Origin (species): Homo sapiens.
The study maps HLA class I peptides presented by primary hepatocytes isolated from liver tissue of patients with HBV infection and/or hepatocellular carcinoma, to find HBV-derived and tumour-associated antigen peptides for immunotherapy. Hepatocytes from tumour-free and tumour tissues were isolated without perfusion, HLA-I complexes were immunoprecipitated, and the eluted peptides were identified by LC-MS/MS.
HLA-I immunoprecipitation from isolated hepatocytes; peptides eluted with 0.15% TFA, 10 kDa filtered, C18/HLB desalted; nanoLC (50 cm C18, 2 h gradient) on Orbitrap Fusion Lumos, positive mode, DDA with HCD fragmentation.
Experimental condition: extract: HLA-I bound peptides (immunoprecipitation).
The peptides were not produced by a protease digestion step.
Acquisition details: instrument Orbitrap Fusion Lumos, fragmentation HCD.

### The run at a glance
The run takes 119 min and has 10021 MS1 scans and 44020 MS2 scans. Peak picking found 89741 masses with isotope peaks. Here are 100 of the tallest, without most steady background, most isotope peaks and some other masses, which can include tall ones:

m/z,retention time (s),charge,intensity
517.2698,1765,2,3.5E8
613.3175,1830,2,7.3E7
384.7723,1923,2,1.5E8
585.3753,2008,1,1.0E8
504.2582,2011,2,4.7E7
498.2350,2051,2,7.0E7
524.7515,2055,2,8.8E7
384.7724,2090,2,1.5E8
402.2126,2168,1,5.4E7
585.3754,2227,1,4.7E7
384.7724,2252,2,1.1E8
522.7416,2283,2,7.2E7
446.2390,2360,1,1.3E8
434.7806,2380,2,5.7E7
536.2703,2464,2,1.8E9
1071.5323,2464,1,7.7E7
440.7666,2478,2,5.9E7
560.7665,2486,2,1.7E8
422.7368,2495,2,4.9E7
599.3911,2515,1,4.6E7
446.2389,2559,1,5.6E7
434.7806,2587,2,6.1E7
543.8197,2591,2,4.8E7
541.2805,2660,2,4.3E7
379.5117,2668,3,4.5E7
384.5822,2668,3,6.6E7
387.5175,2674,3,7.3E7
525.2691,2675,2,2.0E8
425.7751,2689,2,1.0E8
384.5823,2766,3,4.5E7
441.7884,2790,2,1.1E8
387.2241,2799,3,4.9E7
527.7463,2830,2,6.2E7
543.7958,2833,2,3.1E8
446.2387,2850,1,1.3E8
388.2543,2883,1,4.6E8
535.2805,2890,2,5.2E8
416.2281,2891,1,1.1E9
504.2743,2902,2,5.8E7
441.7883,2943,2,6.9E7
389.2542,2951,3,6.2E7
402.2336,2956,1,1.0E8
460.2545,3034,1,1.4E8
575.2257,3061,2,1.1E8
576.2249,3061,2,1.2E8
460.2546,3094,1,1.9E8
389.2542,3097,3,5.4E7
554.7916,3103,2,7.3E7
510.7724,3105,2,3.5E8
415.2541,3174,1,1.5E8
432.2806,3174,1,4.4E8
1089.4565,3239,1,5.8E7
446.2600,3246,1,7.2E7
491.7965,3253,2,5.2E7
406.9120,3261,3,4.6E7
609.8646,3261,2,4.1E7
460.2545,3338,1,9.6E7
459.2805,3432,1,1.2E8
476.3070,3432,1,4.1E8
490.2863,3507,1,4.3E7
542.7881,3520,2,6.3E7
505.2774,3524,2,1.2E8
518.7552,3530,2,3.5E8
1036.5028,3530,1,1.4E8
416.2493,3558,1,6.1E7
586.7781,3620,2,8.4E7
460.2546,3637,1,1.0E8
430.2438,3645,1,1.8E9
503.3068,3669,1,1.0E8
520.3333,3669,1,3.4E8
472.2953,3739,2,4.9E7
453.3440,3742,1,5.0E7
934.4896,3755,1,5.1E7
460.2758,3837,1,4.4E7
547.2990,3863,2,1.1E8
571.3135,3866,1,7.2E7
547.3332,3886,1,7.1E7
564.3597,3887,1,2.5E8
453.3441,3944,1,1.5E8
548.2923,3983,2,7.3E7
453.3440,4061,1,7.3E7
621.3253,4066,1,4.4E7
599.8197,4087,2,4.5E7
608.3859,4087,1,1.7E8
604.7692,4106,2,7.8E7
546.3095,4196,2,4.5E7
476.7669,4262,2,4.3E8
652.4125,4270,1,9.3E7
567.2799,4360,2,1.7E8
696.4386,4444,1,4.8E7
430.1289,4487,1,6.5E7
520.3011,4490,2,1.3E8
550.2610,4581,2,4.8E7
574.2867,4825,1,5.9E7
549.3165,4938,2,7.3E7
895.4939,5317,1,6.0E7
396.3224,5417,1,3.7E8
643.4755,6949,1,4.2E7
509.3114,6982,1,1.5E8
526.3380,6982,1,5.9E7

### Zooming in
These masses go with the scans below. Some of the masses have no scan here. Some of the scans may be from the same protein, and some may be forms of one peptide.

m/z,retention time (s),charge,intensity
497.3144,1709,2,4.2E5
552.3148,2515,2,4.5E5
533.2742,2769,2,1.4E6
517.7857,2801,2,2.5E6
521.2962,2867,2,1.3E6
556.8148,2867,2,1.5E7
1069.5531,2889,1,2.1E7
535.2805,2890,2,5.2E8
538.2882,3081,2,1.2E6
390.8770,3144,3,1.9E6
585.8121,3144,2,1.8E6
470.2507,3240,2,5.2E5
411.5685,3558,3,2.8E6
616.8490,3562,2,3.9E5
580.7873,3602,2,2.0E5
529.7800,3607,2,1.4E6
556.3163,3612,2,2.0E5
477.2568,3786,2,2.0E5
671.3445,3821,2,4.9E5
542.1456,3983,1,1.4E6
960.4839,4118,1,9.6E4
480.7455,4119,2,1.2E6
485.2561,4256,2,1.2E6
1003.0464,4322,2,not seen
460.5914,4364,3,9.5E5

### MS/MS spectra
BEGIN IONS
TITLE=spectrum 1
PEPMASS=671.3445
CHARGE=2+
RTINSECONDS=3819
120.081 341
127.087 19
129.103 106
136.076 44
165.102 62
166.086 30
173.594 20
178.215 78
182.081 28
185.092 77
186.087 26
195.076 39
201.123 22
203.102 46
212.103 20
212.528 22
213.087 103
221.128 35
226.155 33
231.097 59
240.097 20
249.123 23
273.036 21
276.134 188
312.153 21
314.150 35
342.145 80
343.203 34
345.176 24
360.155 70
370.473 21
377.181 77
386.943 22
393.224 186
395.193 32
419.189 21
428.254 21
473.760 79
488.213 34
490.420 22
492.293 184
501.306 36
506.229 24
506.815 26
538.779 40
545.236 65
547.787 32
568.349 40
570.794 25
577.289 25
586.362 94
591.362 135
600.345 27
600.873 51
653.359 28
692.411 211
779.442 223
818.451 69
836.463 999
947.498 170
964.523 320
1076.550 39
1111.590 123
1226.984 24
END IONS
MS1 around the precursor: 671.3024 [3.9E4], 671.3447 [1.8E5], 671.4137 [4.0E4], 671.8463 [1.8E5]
Putative IDs:
1. ETFQGSTVVRAF 0.99
From: ATP-binding cassette sub-family C member 6 (ABCC6, O95255)
Matched peaks: 120.08 F immonium, 166.09 y1, 186.09 int(QG), 201.12 int(TV), 203.10 a2, 213.09 b2-H2O, 221.13 int(TF-CO), 231.10 b2, 249.12 int(TF), 276.13 int(FQ), 345.18 int(GSTV), 360.16 b3-H2O, 377.18 int(TFQ), 393.22 y3, 473.76 y9-H2O(2+), 488.21 b4-H2O, 492.29 y4, 506.23 b4, 545.24 b5-H2O, 547.79 y10-NH3(2+), 591.36 y5, 692.41 y6, 779.44 y7, 818.45 y8-H2O, 836.46 y8, 947.50 y9-NH3, 964.52 y9, 1111.59 y10

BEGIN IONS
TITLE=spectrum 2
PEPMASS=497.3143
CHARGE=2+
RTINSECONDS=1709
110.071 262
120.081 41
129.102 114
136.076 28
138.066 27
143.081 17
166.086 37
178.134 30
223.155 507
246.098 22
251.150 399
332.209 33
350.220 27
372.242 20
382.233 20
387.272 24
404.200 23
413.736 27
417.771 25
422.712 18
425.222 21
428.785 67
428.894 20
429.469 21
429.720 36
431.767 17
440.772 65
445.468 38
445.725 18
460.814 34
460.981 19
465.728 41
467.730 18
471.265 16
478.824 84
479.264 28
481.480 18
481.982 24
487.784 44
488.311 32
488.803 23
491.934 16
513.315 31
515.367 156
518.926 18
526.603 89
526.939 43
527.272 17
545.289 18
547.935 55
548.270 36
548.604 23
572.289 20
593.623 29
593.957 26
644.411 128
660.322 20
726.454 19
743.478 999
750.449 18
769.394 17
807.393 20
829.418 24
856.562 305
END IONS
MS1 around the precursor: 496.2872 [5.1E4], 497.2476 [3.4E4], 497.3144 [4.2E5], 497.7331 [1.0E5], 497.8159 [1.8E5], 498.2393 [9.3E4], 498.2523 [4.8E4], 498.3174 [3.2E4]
Putative IDs:
1. HIVEKRVL 0.99
From: Integrator complex subunit 3 (INTS3, Q68E01)
Matched peaks: 110.07 H immonium, 223.16 a2, 251.15 b2, 332.21 b3-H2O, 350.22 b3, 372.24 y6(2+), 382.23 b6(2+), 387.27 y3, 428.79 y7(2+), 431.77 b7(2+), 479.26 b4, 488.31 p-H2O(2+), 488.80 p-NH3(2+), 513.32 int(VEKR), 515.37 y4, 644.41 y5, 726.45 y6-NH3, 743.48 y6, 856.56 y7

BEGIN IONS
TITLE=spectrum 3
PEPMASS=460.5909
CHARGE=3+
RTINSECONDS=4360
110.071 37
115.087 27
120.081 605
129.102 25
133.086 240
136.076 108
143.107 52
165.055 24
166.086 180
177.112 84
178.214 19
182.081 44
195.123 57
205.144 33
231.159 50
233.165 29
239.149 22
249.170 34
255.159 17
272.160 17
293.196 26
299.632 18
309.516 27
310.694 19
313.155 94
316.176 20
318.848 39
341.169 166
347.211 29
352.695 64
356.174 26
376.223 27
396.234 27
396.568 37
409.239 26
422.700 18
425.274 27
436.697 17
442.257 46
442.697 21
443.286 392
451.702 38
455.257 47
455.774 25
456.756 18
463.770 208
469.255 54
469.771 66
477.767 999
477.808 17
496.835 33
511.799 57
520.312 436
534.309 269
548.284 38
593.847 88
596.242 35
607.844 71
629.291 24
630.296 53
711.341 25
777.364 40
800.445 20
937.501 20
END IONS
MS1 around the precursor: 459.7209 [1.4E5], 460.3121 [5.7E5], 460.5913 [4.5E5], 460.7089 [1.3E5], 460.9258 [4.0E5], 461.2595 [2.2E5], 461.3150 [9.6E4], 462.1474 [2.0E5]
Putative IDs:
1. RYIDRIHIFF 0.99
From: Pre-mRNA-processing-splicing factor 8 (PRPF8, Q6P2Q9)
Matched peaks: 110.07 H immonium, 120.08 F immonium, 136.08 Y immonium, 166.09 y1, 313.16 y2, 352.70 b5(2+), 409.24 b6(2+), 469.26 b7-NH3(2+), 477.77 b7(2+), 534.31 b8(2+), 548.28 b4, 607.84 b9(2+), 800.45 b6-NH3, 937.50 b7-NH3

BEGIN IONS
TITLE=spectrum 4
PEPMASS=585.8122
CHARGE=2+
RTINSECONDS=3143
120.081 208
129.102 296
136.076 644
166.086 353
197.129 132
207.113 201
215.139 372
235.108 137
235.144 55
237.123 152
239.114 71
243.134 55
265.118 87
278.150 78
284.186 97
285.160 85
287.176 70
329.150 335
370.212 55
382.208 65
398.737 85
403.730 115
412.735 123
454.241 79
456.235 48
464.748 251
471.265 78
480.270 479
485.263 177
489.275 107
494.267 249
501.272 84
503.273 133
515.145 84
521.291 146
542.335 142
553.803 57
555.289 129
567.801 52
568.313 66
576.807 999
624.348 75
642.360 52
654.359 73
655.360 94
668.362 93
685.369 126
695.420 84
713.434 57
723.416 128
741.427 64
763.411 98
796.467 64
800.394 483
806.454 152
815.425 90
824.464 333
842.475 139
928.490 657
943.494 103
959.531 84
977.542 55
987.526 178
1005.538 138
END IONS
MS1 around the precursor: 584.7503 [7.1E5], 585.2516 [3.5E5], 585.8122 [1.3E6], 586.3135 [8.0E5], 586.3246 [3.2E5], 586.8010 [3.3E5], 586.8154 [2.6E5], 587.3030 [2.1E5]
Putative IDs:
1. ELKDRVTYF 0.99
From: Dedicator of cytokinesis protein 6 (DOCK6, Q96HP0)
Matched peaks: 120.08 F immonium, 136.08 Y immonium, 166.09 y1, 215.14 a2, 237.12 int(TY-CO), 243.13 b2, 265.12 int(TY), 329.15 y2, 412.74 b7-H2O(2+), 456.24 y7-NH3(2+), 464.75 y7(2+), 494.27 b8-H2O(2+), 503.27 b8(2+), 521.29 y8(2+), 576.81 p-H2O(2+), 624.35 b5-H2O, 642.36 b5, 685.37 y5, 713.43 a6, 723.42 b6-H2O, 741.43 b6, 800.39 y6, 824.46 b7-H2O, 842.48 b7, 928.49 y7, 977.54 a8, 987.53 b8-H2O, 1005.54 b8

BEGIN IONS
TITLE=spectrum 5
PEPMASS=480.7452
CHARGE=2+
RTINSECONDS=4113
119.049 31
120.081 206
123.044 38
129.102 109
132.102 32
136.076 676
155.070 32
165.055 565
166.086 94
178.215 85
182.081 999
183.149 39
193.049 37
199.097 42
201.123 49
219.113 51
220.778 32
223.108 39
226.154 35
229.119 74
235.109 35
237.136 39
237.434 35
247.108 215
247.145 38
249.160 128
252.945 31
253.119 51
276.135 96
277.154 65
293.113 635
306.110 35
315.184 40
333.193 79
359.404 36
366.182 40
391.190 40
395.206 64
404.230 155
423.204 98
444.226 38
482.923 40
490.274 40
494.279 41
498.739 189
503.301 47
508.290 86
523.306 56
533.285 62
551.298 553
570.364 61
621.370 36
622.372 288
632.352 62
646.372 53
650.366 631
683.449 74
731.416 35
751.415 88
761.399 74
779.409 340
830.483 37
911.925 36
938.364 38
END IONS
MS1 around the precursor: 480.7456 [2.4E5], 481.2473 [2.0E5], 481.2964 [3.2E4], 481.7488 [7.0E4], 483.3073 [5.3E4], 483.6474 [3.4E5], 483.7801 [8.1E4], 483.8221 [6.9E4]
Putative IDs:
1. KGFAFVEY 0.90
From: Poly(U)-binding-splicing factor PUF60 (PUF60, Q9UHX1)
Matched peaks: 120.08 F immonium, 136.08 Y immonium, 182.08 y1, 201.12 int(VE-CO), 219.11 int(FA), 229.12 int(VE), 247.15 int(FV), 276.14 int(GFA), 293.11 y2-H2O, 315.18 b3-H2O, 333.19 b3, 366.18 int(FAF), 404.23 b4, 423.20 int(GFAF), 523.31 a5, 533.29 b5-H2O, 551.30 b5, 622.37 a6, 632.35 b6-H2O, 650.37 b6, 751.42 a7, 761.40 b7-H2O, 779.41 b7

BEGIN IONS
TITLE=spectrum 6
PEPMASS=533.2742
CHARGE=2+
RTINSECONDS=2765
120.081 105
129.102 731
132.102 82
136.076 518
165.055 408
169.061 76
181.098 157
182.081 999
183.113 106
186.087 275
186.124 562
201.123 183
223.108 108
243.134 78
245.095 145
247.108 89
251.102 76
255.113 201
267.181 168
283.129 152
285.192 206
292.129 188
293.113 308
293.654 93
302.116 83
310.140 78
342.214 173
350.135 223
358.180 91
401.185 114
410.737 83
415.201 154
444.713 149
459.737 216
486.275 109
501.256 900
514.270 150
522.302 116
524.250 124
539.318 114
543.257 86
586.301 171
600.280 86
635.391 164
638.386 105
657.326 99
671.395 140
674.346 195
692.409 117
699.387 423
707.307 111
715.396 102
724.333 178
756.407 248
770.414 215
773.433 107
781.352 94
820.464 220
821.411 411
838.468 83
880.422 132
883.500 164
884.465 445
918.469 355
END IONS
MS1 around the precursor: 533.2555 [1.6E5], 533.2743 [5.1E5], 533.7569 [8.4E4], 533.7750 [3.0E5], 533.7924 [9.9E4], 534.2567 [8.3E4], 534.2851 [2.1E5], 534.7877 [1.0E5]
Putative IDs:
1. GKVGPM[Oxidation]IGQY 0.99
From: WD repeat domain phosphoinositide-interacting protein 4 (WDR45, Q9Y484)
Matched peaks: 136.08 Y immonium, 182.08 y1, 186.12 b2, 267.18 b3-H2O, 285.19 b3, 292.13 y2-H2O, 293.11 y2-NH3, 293.65 b6(2+), 302.12 int(GPM[Oxidation]), 310.14 y2, 342.21 b4, 350.14 y3-NH3, 358.18 int(PM[Oxidation]I), 401.19 int(VGPM[Oxidation]), 415.20 int(GPM[Oxidation]I), 522.30 b6-CH4SO, 543.26 int(PM[Oxidation]IGQ), 586.30 b6, 635.39 b7-CH4SO, 671.40 a7, 692.41 b8-CH4SO, 699.39 b7, 707.31 y6-NH3, 724.33 y6, 756.41 b8, 781.35 y7, 820.46 b9-CH4SO, 880.42 y8, 884.47 b9

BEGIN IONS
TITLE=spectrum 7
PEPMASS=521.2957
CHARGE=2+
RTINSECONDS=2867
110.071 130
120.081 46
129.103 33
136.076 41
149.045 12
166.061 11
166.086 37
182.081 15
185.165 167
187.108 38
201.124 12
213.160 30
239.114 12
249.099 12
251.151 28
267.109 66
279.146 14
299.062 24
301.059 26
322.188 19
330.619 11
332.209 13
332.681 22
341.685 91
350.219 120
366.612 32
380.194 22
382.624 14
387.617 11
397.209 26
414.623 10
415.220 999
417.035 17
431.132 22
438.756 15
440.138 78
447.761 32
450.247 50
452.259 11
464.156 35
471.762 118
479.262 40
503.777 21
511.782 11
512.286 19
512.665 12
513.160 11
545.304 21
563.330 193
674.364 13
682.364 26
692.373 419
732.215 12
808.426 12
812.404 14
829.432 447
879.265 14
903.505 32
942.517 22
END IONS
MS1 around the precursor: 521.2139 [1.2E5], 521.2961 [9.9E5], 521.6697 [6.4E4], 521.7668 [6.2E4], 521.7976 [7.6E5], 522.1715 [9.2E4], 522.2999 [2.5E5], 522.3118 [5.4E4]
Putative IDs:
1. VIHEIQRF 0.99
From: Cytochrome P450 2A6 (CYP2A6, P11509) (or a close relative)
Matched peaks: 110.07 H immonium, 120.08 F immonium, 166.09 y1, 185.17 a2, 213.16 b2, 239.11 int(HE-CO), 249.10 int(HE-H2O), 251.15 int(IH), 267.11 int(HE), 322.19 y2, 332.21 b3-H2O, 350.22 b3, 380.19 int(IHE), 415.22 y6(2+), 438.76 b7(2+), 450.25 y3, 471.76 y7(2+), 479.26 b4, 512.29 p-H2O(2+), 563.33 y4, 674.36 y5-H2O, 692.37 y5, 812.40 y6-NH3, 829.43 y6, 942.52 y7

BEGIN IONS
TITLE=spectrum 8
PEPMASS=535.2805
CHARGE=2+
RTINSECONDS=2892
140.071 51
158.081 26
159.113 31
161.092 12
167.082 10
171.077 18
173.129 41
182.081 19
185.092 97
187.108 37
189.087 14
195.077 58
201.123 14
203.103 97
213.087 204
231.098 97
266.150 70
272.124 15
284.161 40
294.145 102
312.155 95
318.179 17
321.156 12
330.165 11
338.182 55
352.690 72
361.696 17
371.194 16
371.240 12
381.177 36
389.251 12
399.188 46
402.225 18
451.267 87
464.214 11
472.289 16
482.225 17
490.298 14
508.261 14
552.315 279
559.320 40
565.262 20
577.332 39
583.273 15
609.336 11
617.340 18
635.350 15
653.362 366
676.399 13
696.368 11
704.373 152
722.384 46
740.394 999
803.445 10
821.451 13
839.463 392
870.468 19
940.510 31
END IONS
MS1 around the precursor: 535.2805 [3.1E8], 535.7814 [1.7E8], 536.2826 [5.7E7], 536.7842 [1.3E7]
Putative IDs:
1. ETVSTTLRY 0.99
From: Cytochrome P450 2A6 (CYP2A6, P11509) (or a close relative)
Matched peaks: 159.11 int(VS-CO), 161.09 int(ST-CO), 171.08 int(ST-H2O), 173.13 int(TV-CO), 182.08 y1, 187.11 int(VS), 189.09 int(ST), 201.12 int(TV), 203.10 a2, 213.09 b2-H2O, 231.10 b2, 312.16 b3-H2O, 318.18 y5-H2O(2+), 321.16 y2-NH3, 330.17 b3, 338.18 y2, 361.70 y6-H2O(2+), 371.24 int(TLR), 399.19 b4-H2O, 451.27 y3, 472.29 int(TTLR), 552.32 y4, 635.35 y5-H2O, 653.36 y5, 722.38 y6-H2O, 740.39 y6, 821.45 y7-H2O, 839.46 y7, 870.47 b8-H2O, 940.51 y8

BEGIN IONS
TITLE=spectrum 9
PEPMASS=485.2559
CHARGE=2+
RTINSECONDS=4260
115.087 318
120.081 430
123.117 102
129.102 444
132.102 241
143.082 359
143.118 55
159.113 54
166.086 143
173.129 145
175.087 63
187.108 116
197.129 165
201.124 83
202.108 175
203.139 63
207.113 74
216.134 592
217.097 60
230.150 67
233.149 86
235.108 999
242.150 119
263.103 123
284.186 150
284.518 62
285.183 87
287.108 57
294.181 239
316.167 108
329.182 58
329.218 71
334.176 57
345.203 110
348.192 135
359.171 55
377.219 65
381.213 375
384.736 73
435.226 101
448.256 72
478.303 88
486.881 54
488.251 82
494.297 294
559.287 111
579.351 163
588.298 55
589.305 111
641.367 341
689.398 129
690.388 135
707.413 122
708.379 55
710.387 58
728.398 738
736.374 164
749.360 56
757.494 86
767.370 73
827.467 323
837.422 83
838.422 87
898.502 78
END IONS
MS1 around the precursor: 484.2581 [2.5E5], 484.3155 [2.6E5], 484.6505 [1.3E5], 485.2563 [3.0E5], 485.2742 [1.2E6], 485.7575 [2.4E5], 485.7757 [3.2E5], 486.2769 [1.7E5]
Putative IDs:
1. DFQTKFAL 0.99
From: Myeloid differentiation primary response protein MyD88 (MYD88, Q99836)
Matched peaks: 120.08 F immonium, 132.10 y1, 203.14 y2, 235.11 a2, 263.10 b2, 345.20 y6-H2O(2+), 377.22 int(TKF), 448.26 int(TKFA), 478.30 y4, 579.35 y5, 689.40 y6-H2O, 690.39 y6-NH3, 707.41 y6, 749.36 b6-H2O, 767.37 b6
Likely interfering peptide: AAVSFISKF (2+, m/z 485.27): 143.08 b2, 166.09 y1, 242.15 b3, 294.18 y2, 329.18 b4, 381.21 y3, 494.30 y4, 641.37 y5, 728.40 y6, 827.47 y7, 898.50 y8

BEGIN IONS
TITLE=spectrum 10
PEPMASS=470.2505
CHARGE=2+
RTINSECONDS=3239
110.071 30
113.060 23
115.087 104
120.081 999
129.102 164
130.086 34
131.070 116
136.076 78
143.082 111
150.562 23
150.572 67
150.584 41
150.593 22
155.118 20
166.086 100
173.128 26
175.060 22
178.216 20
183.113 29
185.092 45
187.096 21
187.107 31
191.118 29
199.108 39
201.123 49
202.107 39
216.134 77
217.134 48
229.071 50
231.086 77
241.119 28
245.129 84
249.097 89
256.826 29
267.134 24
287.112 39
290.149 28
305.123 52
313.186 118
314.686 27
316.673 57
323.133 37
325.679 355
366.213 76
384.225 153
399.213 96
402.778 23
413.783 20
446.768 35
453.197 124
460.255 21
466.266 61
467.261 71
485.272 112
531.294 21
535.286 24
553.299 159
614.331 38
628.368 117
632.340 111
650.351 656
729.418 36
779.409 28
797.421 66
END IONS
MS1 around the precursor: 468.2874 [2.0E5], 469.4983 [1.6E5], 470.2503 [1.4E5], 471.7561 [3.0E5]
Putative IDs:
1. AAFPSKATF 0.99
From: ATP-binding cassette sub-family C member 6 (ABCC6, O95255)
Matched peaks: 115.09 a2, 120.08 F immonium, 143.08 b2, 166.09 y1, 185.09 int(PS), 216.13 int(SK), 217.13 int(FP-CO), 245.13 int(FP), 267.13 y2, 290.15 b3, 313.19 int(PSK), 316.67 y6-H2O(2+), 325.68 y6(2+), 384.23 int(PSKA), 399.21 y7(2+), 460.26 int(FPSK), 466.27 y4, 485.27 int(PSKAT), 535.29 y5-H2O, 553.30 y5, 632.34 y6-H2O, 650.35 y6, 779.41 y7-H2O, 797.42 y7

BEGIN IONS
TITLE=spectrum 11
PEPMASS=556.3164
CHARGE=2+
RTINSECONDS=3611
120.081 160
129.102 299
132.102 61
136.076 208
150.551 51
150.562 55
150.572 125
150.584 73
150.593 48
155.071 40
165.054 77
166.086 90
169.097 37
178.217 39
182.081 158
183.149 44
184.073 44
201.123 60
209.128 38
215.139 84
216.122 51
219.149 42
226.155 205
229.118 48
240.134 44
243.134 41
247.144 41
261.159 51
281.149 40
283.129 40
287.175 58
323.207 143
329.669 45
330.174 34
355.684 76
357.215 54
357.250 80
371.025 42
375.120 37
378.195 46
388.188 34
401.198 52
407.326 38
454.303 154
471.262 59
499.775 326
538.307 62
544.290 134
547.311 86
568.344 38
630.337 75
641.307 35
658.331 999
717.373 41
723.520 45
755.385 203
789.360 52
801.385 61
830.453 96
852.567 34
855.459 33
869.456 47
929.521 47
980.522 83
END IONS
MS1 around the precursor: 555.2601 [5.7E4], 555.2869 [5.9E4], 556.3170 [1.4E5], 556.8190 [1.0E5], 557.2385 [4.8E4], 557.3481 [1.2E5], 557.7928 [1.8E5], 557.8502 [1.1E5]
Putative IDs:
1. [Gln->pyro-Glu]-QYLRNPPKL 0.98
From: SHC-transforming protein 1 (SHC1, P29353)
Matched peaks: 132.10 y1, 136.08 Y immonium, 323.21 int(PPK), 329.67 b5(2+), 357.25 y3, 378.20 b6(2+), 388.19 b3, 454.30 y4, 544.29 b4, 547.31 p-H2O(2+), 568.34 y5, 630.34 a5, 641.31 b5-NH3, 658.33 b5, 755.39 b6, 980.52 b8

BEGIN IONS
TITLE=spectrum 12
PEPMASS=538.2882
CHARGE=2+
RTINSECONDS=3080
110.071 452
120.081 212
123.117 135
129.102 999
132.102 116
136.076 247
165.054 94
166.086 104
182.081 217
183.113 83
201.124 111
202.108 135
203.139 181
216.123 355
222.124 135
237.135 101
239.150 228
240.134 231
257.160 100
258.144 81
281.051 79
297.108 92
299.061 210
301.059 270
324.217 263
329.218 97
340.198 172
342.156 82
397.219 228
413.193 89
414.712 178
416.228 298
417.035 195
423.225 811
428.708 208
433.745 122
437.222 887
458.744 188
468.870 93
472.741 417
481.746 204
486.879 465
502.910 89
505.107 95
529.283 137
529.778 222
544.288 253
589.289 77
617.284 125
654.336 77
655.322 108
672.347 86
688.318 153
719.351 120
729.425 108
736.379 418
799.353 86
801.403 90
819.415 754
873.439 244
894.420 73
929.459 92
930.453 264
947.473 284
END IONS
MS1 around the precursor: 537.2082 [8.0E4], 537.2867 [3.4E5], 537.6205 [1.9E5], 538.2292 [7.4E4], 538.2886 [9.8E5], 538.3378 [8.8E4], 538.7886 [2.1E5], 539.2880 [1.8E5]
Putative IDs:
1. KQFQFGHAL 0.99
From: Alkyldihydroxyacetonephosphate synthase, peroxisomal (AGPS, O00116)
Matched peaks: 110.07 H immonium, 120.08 F immonium, 132.10 y1, 203.14 y2, 239.15 b2-H2O, 240.13 b2-NH3, 257.16 b2, 340.20 y3, 342.16 int(FGH), 397.22 y4, 413.19 int(FGHA), 428.71 b7-NH3(2+), 437.22 b7(2+), 472.74 b8(2+), 529.28 p-H2O(2+), 529.78 p-NH3(2+), 544.29 y5, 655.32 y6-NH3, 672.35 y6, 719.35 b6-NH3, 736.38 b6, 819.42 y7, 873.44 b7, 930.45 y8-NH3, 947.47 y8

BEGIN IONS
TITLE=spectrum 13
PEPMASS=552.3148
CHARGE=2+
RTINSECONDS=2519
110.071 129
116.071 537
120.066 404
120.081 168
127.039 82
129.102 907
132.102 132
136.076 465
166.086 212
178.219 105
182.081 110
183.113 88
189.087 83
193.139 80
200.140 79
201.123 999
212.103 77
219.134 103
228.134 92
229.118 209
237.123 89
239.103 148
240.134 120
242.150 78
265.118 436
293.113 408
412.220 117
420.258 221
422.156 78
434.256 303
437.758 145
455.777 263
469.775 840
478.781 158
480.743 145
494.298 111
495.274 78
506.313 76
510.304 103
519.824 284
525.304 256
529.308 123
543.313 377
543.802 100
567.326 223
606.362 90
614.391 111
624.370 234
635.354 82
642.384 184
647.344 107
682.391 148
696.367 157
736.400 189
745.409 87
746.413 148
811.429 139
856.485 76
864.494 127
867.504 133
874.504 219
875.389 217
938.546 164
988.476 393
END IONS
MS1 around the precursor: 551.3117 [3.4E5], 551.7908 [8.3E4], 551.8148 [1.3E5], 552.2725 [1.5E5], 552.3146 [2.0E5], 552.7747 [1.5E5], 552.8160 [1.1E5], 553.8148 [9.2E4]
Putative IDs:
1. [Gln->pyro-Glu]-QKKTRELAF 0.85
From: Dedicator of cytokinesis protein 6 (DOCK6, Q96HP0)
Matched peaks: 120.08 F immonium, 166.09 y1, 237.12 y2, 240.13 b2, 434.26 b7(2+), 469.78 b8(2+), 543.31 p-H2O(2+), 543.80 p-NH3(2+), 635.35 y5, 736.40 y6, 864.49 y7, 867.50 b7, 938.55 b8

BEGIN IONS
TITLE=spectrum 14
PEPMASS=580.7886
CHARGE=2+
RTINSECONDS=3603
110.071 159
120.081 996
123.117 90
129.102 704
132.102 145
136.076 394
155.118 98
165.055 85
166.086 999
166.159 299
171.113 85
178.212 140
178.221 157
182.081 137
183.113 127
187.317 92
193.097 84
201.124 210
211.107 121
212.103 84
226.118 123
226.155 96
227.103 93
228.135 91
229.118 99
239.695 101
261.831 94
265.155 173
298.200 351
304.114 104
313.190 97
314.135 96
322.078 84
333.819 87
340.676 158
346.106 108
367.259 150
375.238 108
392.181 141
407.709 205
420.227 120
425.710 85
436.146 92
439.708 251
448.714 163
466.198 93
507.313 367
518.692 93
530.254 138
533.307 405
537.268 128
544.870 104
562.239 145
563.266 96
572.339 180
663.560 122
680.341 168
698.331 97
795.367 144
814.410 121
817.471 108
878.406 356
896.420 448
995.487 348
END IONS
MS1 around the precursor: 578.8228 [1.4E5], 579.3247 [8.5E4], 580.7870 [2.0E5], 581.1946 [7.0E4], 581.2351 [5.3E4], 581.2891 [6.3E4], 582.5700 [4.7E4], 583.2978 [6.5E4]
Putative IDs:
1. KQYIM[Oxidation]DTVF 0.99
From: TLR adapter interacting with SLC15A4 on the lysosome (TASL, Q9HAI6)
Matched peaks: 120.08 F immonium, 136.08 Y immonium, 166.09 y1, 183.11 int(TV-H2O), 201.12 int(TV), 265.16 y2, 340.68 b5(2+), 420.23 b3, 439.71 b7-H2O(2+), 448.71 b7(2+), 533.31 b4, 680.34 b5, 795.37 b6, 878.41 b7-H2O, 896.42 b7, 995.49 b8

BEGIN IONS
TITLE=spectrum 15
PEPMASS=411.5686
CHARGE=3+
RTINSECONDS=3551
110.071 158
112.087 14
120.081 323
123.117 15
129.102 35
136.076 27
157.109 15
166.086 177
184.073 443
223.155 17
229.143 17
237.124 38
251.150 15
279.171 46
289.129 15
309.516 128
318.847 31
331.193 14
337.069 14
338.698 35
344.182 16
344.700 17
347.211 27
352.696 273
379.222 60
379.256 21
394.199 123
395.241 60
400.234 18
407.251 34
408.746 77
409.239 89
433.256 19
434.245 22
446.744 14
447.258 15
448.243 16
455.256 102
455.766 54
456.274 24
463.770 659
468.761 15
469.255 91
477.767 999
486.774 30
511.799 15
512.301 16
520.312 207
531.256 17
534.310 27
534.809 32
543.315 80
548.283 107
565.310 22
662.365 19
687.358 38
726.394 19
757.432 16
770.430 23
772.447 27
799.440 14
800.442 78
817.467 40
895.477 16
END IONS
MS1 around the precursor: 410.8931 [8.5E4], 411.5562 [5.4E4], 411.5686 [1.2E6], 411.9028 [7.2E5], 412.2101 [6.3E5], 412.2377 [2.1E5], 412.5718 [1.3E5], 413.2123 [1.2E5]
Against scan 3, this peptide measures about 147.07 Da lighter. Shared peaks include that scan's b4, b5(2+), b6(2+), b7(2+), b8(2+) and y1.
Putative IDs:
1. RYIDRIHIF 0.99
From: Pre-mRNA-processing-splicing factor 8 (PRPF8, Q6P2Q9)
Matched peaks: 110.07 H immonium, 112.09 R-NH3 immonium, 120.08 F immonium, 136.08 Y immonium, 166.09 y1, 223.16 int(IH-CO), 251.15 int(IH), 279.17 y2, 344.18 b5-NH3(2+), 352.70 b5(2+), 400.23 b6-H2O(2+), 407.25 int(RIH), 409.24 b6(2+), 433.26 b3, 468.76 b7-H2O(2+), 469.26 b7-NH3(2+), 477.77 b7(2+), 531.26 b4-NH3, 534.31 b8(2+), 534.81 b8(2+) 13C, 548.28 b4, 687.36 b5-NH3, 800.44 y6, 817.47 b6

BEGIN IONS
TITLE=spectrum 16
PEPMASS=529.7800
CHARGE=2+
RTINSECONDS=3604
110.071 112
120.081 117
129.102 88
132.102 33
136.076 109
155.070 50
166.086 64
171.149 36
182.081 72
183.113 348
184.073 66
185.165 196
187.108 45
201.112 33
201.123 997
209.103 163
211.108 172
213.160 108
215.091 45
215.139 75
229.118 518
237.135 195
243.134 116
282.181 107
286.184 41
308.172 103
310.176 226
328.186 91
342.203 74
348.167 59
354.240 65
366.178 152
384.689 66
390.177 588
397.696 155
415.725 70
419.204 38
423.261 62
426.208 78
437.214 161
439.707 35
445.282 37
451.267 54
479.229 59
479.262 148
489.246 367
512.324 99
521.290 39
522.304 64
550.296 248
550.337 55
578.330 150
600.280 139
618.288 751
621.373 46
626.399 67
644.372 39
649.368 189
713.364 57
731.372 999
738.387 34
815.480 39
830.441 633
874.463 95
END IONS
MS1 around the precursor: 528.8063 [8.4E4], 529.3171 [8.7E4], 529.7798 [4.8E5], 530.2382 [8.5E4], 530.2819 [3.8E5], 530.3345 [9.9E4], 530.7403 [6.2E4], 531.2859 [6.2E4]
Putative IDs:
1. EVVLEVHAY 0.99
From: Ferric-chelate reductase 1 (FRRS1, Q6ZNA5)
Matched peaks: 110.07 H immonium, 136.08 Y immonium, 182.08 y1, 185.17 int(VL-CO), 201.12 a2, 209.10 int(HA), 211.11 b2-H2O, 213.16 int(VL), 215.14 int(LE-CO), 229.12 b2, 237.14 int(VH), 243.13 int(LE), 308.17 int(VHA), 310.18 b3-H2O, 328.19 b3, 342.20 int(VLE), 348.17 int(EVH-H2O), 366.18 int(EVH), 390.18 y3, 415.73 y7(2+), 423.26 b4-H2O, 437.21 int(EVHA), 479.26 int(LEVH), 489.25 y4, 600.28 y5-H2O, 618.29 y5, 713.36 y6-H2O, 731.37 y6, 830.44 y7

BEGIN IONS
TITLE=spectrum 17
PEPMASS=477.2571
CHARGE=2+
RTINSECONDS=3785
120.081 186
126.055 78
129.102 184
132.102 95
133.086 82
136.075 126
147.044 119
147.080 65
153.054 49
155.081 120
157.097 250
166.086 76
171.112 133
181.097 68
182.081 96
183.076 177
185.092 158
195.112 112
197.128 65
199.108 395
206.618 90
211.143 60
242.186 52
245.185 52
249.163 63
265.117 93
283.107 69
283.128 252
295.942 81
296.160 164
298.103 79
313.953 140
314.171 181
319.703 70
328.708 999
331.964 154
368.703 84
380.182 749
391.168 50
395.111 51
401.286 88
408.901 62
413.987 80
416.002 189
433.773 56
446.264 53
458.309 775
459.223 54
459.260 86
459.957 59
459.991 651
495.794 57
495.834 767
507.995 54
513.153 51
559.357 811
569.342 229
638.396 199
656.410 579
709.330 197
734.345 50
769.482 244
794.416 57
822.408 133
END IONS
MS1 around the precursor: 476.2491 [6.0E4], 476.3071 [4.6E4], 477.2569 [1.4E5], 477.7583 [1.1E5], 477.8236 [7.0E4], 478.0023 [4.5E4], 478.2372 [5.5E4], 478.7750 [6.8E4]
Putative IDs:
1. [Gln->pyro-Glu]-QADPTGRLL 0.99
From: Myeloid differentiation primary response protein MyD88 (MYD88, Q99836)
Matched peaks: 132.10 y1, 155.08 a2, 183.08 b2, 245.19 y2, 298.10 b3, 319.70 y6-H2O(2+), 328.71 y6(2+), 401.29 y3, 458.31 y4, 559.36 y5, 638.40 y6-H2O, 656.41 y6, 709.33 b7, 794.42 a8, 822.41 b8

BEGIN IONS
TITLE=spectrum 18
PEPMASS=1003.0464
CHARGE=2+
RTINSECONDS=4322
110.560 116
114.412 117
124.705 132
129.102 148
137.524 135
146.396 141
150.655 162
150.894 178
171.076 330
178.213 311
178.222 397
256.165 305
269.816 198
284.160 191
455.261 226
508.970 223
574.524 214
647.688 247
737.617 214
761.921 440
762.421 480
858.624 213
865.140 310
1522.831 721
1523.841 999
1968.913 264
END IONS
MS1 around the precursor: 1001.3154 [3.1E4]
Putative IDs: not identified

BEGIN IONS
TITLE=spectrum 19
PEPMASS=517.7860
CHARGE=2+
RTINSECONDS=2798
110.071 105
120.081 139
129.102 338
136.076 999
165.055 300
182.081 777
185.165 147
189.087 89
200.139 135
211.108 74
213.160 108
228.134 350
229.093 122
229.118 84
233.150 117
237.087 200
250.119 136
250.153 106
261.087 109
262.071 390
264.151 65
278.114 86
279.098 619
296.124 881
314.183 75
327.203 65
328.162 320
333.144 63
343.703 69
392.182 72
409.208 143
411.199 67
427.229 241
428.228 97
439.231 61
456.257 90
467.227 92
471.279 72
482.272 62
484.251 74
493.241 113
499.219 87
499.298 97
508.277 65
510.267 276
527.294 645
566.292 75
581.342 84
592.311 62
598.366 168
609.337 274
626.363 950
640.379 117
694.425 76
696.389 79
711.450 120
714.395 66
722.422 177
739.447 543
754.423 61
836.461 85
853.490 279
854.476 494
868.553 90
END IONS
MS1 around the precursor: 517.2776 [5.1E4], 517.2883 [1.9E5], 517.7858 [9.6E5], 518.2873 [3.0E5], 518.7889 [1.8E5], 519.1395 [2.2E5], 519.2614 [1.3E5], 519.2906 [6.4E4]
Putative IDs:
1. AKNNVVINY 0.99
From: Pre-mRNA-processing-splicing factor 8 (PRPF8, Q6P2Q9)
Matched peaks: 136.08 Y immonium, 182.08 y1, 185.17 int(VI-CO), 200.14 b2, 213.16 int(VI), 228.13 int(IN), 229.09 int(NN), 264.15 b5(2+), 278.11 y2-H2O, 279.10 y2-NH3, 296.12 y2, 314.18 b3, 327.20 int(VIN), 328.16 int(NNV), 392.18 y3-NH3, 409.21 y3, 411.20 b4-NH3, 427.23 int(NNVV), 428.23 b4, 456.26 int(KNNV), 482.27 y8(2+), 499.30 a5, 508.28 y4, 510.27 b5-NH3, 527.29 b5, 598.37 a6, 609.34 b6-NH3, 626.36 b6, 711.45 a7, 722.42 b7-NH3, 739.45 b7, 836.46 b8-NH3, 853.49 b8

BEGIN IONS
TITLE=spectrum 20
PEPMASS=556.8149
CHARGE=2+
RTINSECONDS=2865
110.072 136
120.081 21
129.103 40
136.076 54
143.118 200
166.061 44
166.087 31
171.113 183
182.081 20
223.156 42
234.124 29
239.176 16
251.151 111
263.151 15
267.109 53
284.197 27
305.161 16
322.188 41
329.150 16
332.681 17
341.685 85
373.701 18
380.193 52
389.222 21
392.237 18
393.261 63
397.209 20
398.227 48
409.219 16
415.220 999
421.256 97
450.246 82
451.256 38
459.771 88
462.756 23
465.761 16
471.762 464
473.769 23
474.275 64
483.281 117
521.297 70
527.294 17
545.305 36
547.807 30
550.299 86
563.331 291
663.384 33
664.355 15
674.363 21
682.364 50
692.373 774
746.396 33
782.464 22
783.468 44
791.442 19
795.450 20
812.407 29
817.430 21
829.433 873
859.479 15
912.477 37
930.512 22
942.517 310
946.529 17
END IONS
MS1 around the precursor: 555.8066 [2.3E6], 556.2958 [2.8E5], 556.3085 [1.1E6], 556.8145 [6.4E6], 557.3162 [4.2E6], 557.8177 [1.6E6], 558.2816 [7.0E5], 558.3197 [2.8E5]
Relative to scan 7, this peptide measures about 71.04 Da heavier. The peaks in common include scan 7's y2, y3, y4, y5, y6, y6(2+), y7 and y7(2+). Shifted by that mass, divided by the ion's charge: that scan's b2 to 284.20 (b3 here), b3 to 421.26 (b4 here), b4 to 550.30 (b5 here), b7(2+) to 474.28 (b8(2+) here).
Putative IDs:
1. AVIHEIQRF 0.99
From: Cytochrome P450 2A6 (CYP2A6, P11509) (or a close relative)
Matched peaks: 110.07 H immonium, 120.08 F immonium, 143.12 a2, 166.09 y1, 171.11 b2, 223.16 int(IH-CO), 251.15 int(IH), 267.11 int(HE), 284.20 b3, 305.16 y2-NH3, 322.19 y2, 380.19 int(IHE), 393.26 a4, 415.22 y6(2+), 421.26 b4, 450.25 y3, 462.76 y7-H2O(2+), 465.76 b8-NH3(2+), 471.76 y7(2+), 474.28 b8(2+), 521.30 y8(2+), 527.29 int(EIQR), 547.81 p-H2O(2+), 550.30 b5, 563.33 y4, 663.38 b6, 674.36 y5-H2O, 692.37 y5, 791.44 b7, 812.41 y6-NH3, 829.43 y6, 930.51 b8-NH3, 942.52 y7

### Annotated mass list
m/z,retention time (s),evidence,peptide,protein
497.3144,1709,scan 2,HIVEKRVL,INTS3
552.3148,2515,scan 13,[Gln->pyro-Glu]-QKKTRELAF,DOCK6
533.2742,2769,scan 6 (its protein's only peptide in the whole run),GKVGPM[Oxidation]IGQY,WDR45 (rests on one peptide)
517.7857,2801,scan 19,AKNNVVINY,PRPF8
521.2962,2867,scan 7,VIHEIQRF,CYP2A6 (or a close relative)
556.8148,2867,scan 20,AVIHEIQRF,CYP2A6 (or a close relative)
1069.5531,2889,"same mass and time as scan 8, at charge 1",ETVSTTLRY,CYP2A6 (or a close relative)
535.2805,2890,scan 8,ETVSTTLRY,CYP2A6 (or a close relative)
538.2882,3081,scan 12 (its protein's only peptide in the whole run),KQFQFGHAL,AGPS (rests on one peptide)
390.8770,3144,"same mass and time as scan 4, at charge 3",ELKDRVTYF,DOCK6
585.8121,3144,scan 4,ELKDRVTYF,DOCK6
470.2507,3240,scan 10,AAFPSKATF,ABCC6
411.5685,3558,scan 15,RYIDRIHIF,PRPF8
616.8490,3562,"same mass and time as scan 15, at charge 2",RYIDRIHIF,PRPF8
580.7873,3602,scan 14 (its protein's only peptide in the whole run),KQYIM[Oxidation]DTVF,TASL (rests on one peptide)
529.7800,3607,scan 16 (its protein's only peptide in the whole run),EVVLEVHAY,FRRS1 (rests on one peptide)
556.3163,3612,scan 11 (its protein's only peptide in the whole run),[Gln->pyro-Glu]-QYLRNPPKL,SHC1 (rests on one peptide)
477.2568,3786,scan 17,[Gln->pyro-Glu]-QADPTGRLL,MYD88
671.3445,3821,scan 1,ETFQGSTVVRAF,ABCC6
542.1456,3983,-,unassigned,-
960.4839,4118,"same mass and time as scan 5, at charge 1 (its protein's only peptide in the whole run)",KGFAFVEY,PUF60 (rests on one peptide)
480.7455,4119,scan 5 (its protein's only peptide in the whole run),KGFAFVEY,PUF60 (rests on one peptide)
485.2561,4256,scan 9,DFQTKFAL,MYD88
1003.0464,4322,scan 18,unassigned,-
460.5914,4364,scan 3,RYIDRIHIFF,PRPF8

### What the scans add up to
- Scans 1 and 10: 2 peptides of ATP-binding cassette sub-family C member 6 (ABCC6, O95255). These scans cover residues 208-216 and 1129-1140 of its 1503 residues.
- Scans 3, 15 and 19: 3 peptides of Pre-mRNA-processing-splicing factor 8 (PRPF8, Q6P2Q9). These scans cover residues 1011-1019 and 1090-1099 of its 2335 residues.
- Scans 4 and 13: 2 peptides of Dedicator of cytokinesis protein 6 (DOCK6, Q96HP0). These scans cover residues 1833-1841 and 1910-1918 of its 2047 residues.
- Scans 7, 8 and 20: 3 peptides of Cytochrome P450 2A6 (CYP2A6, P11509). These scans cover residues 304-312 and 354-362 of its 494 residues. Each could also come from a close relative.
- Scans 9 and 17: 2 peptides of Myeloid differentiation primary response protein MyD88 (MYD88, Q99836). These scans cover residues 67-75 and 234-241 of its 296 residues.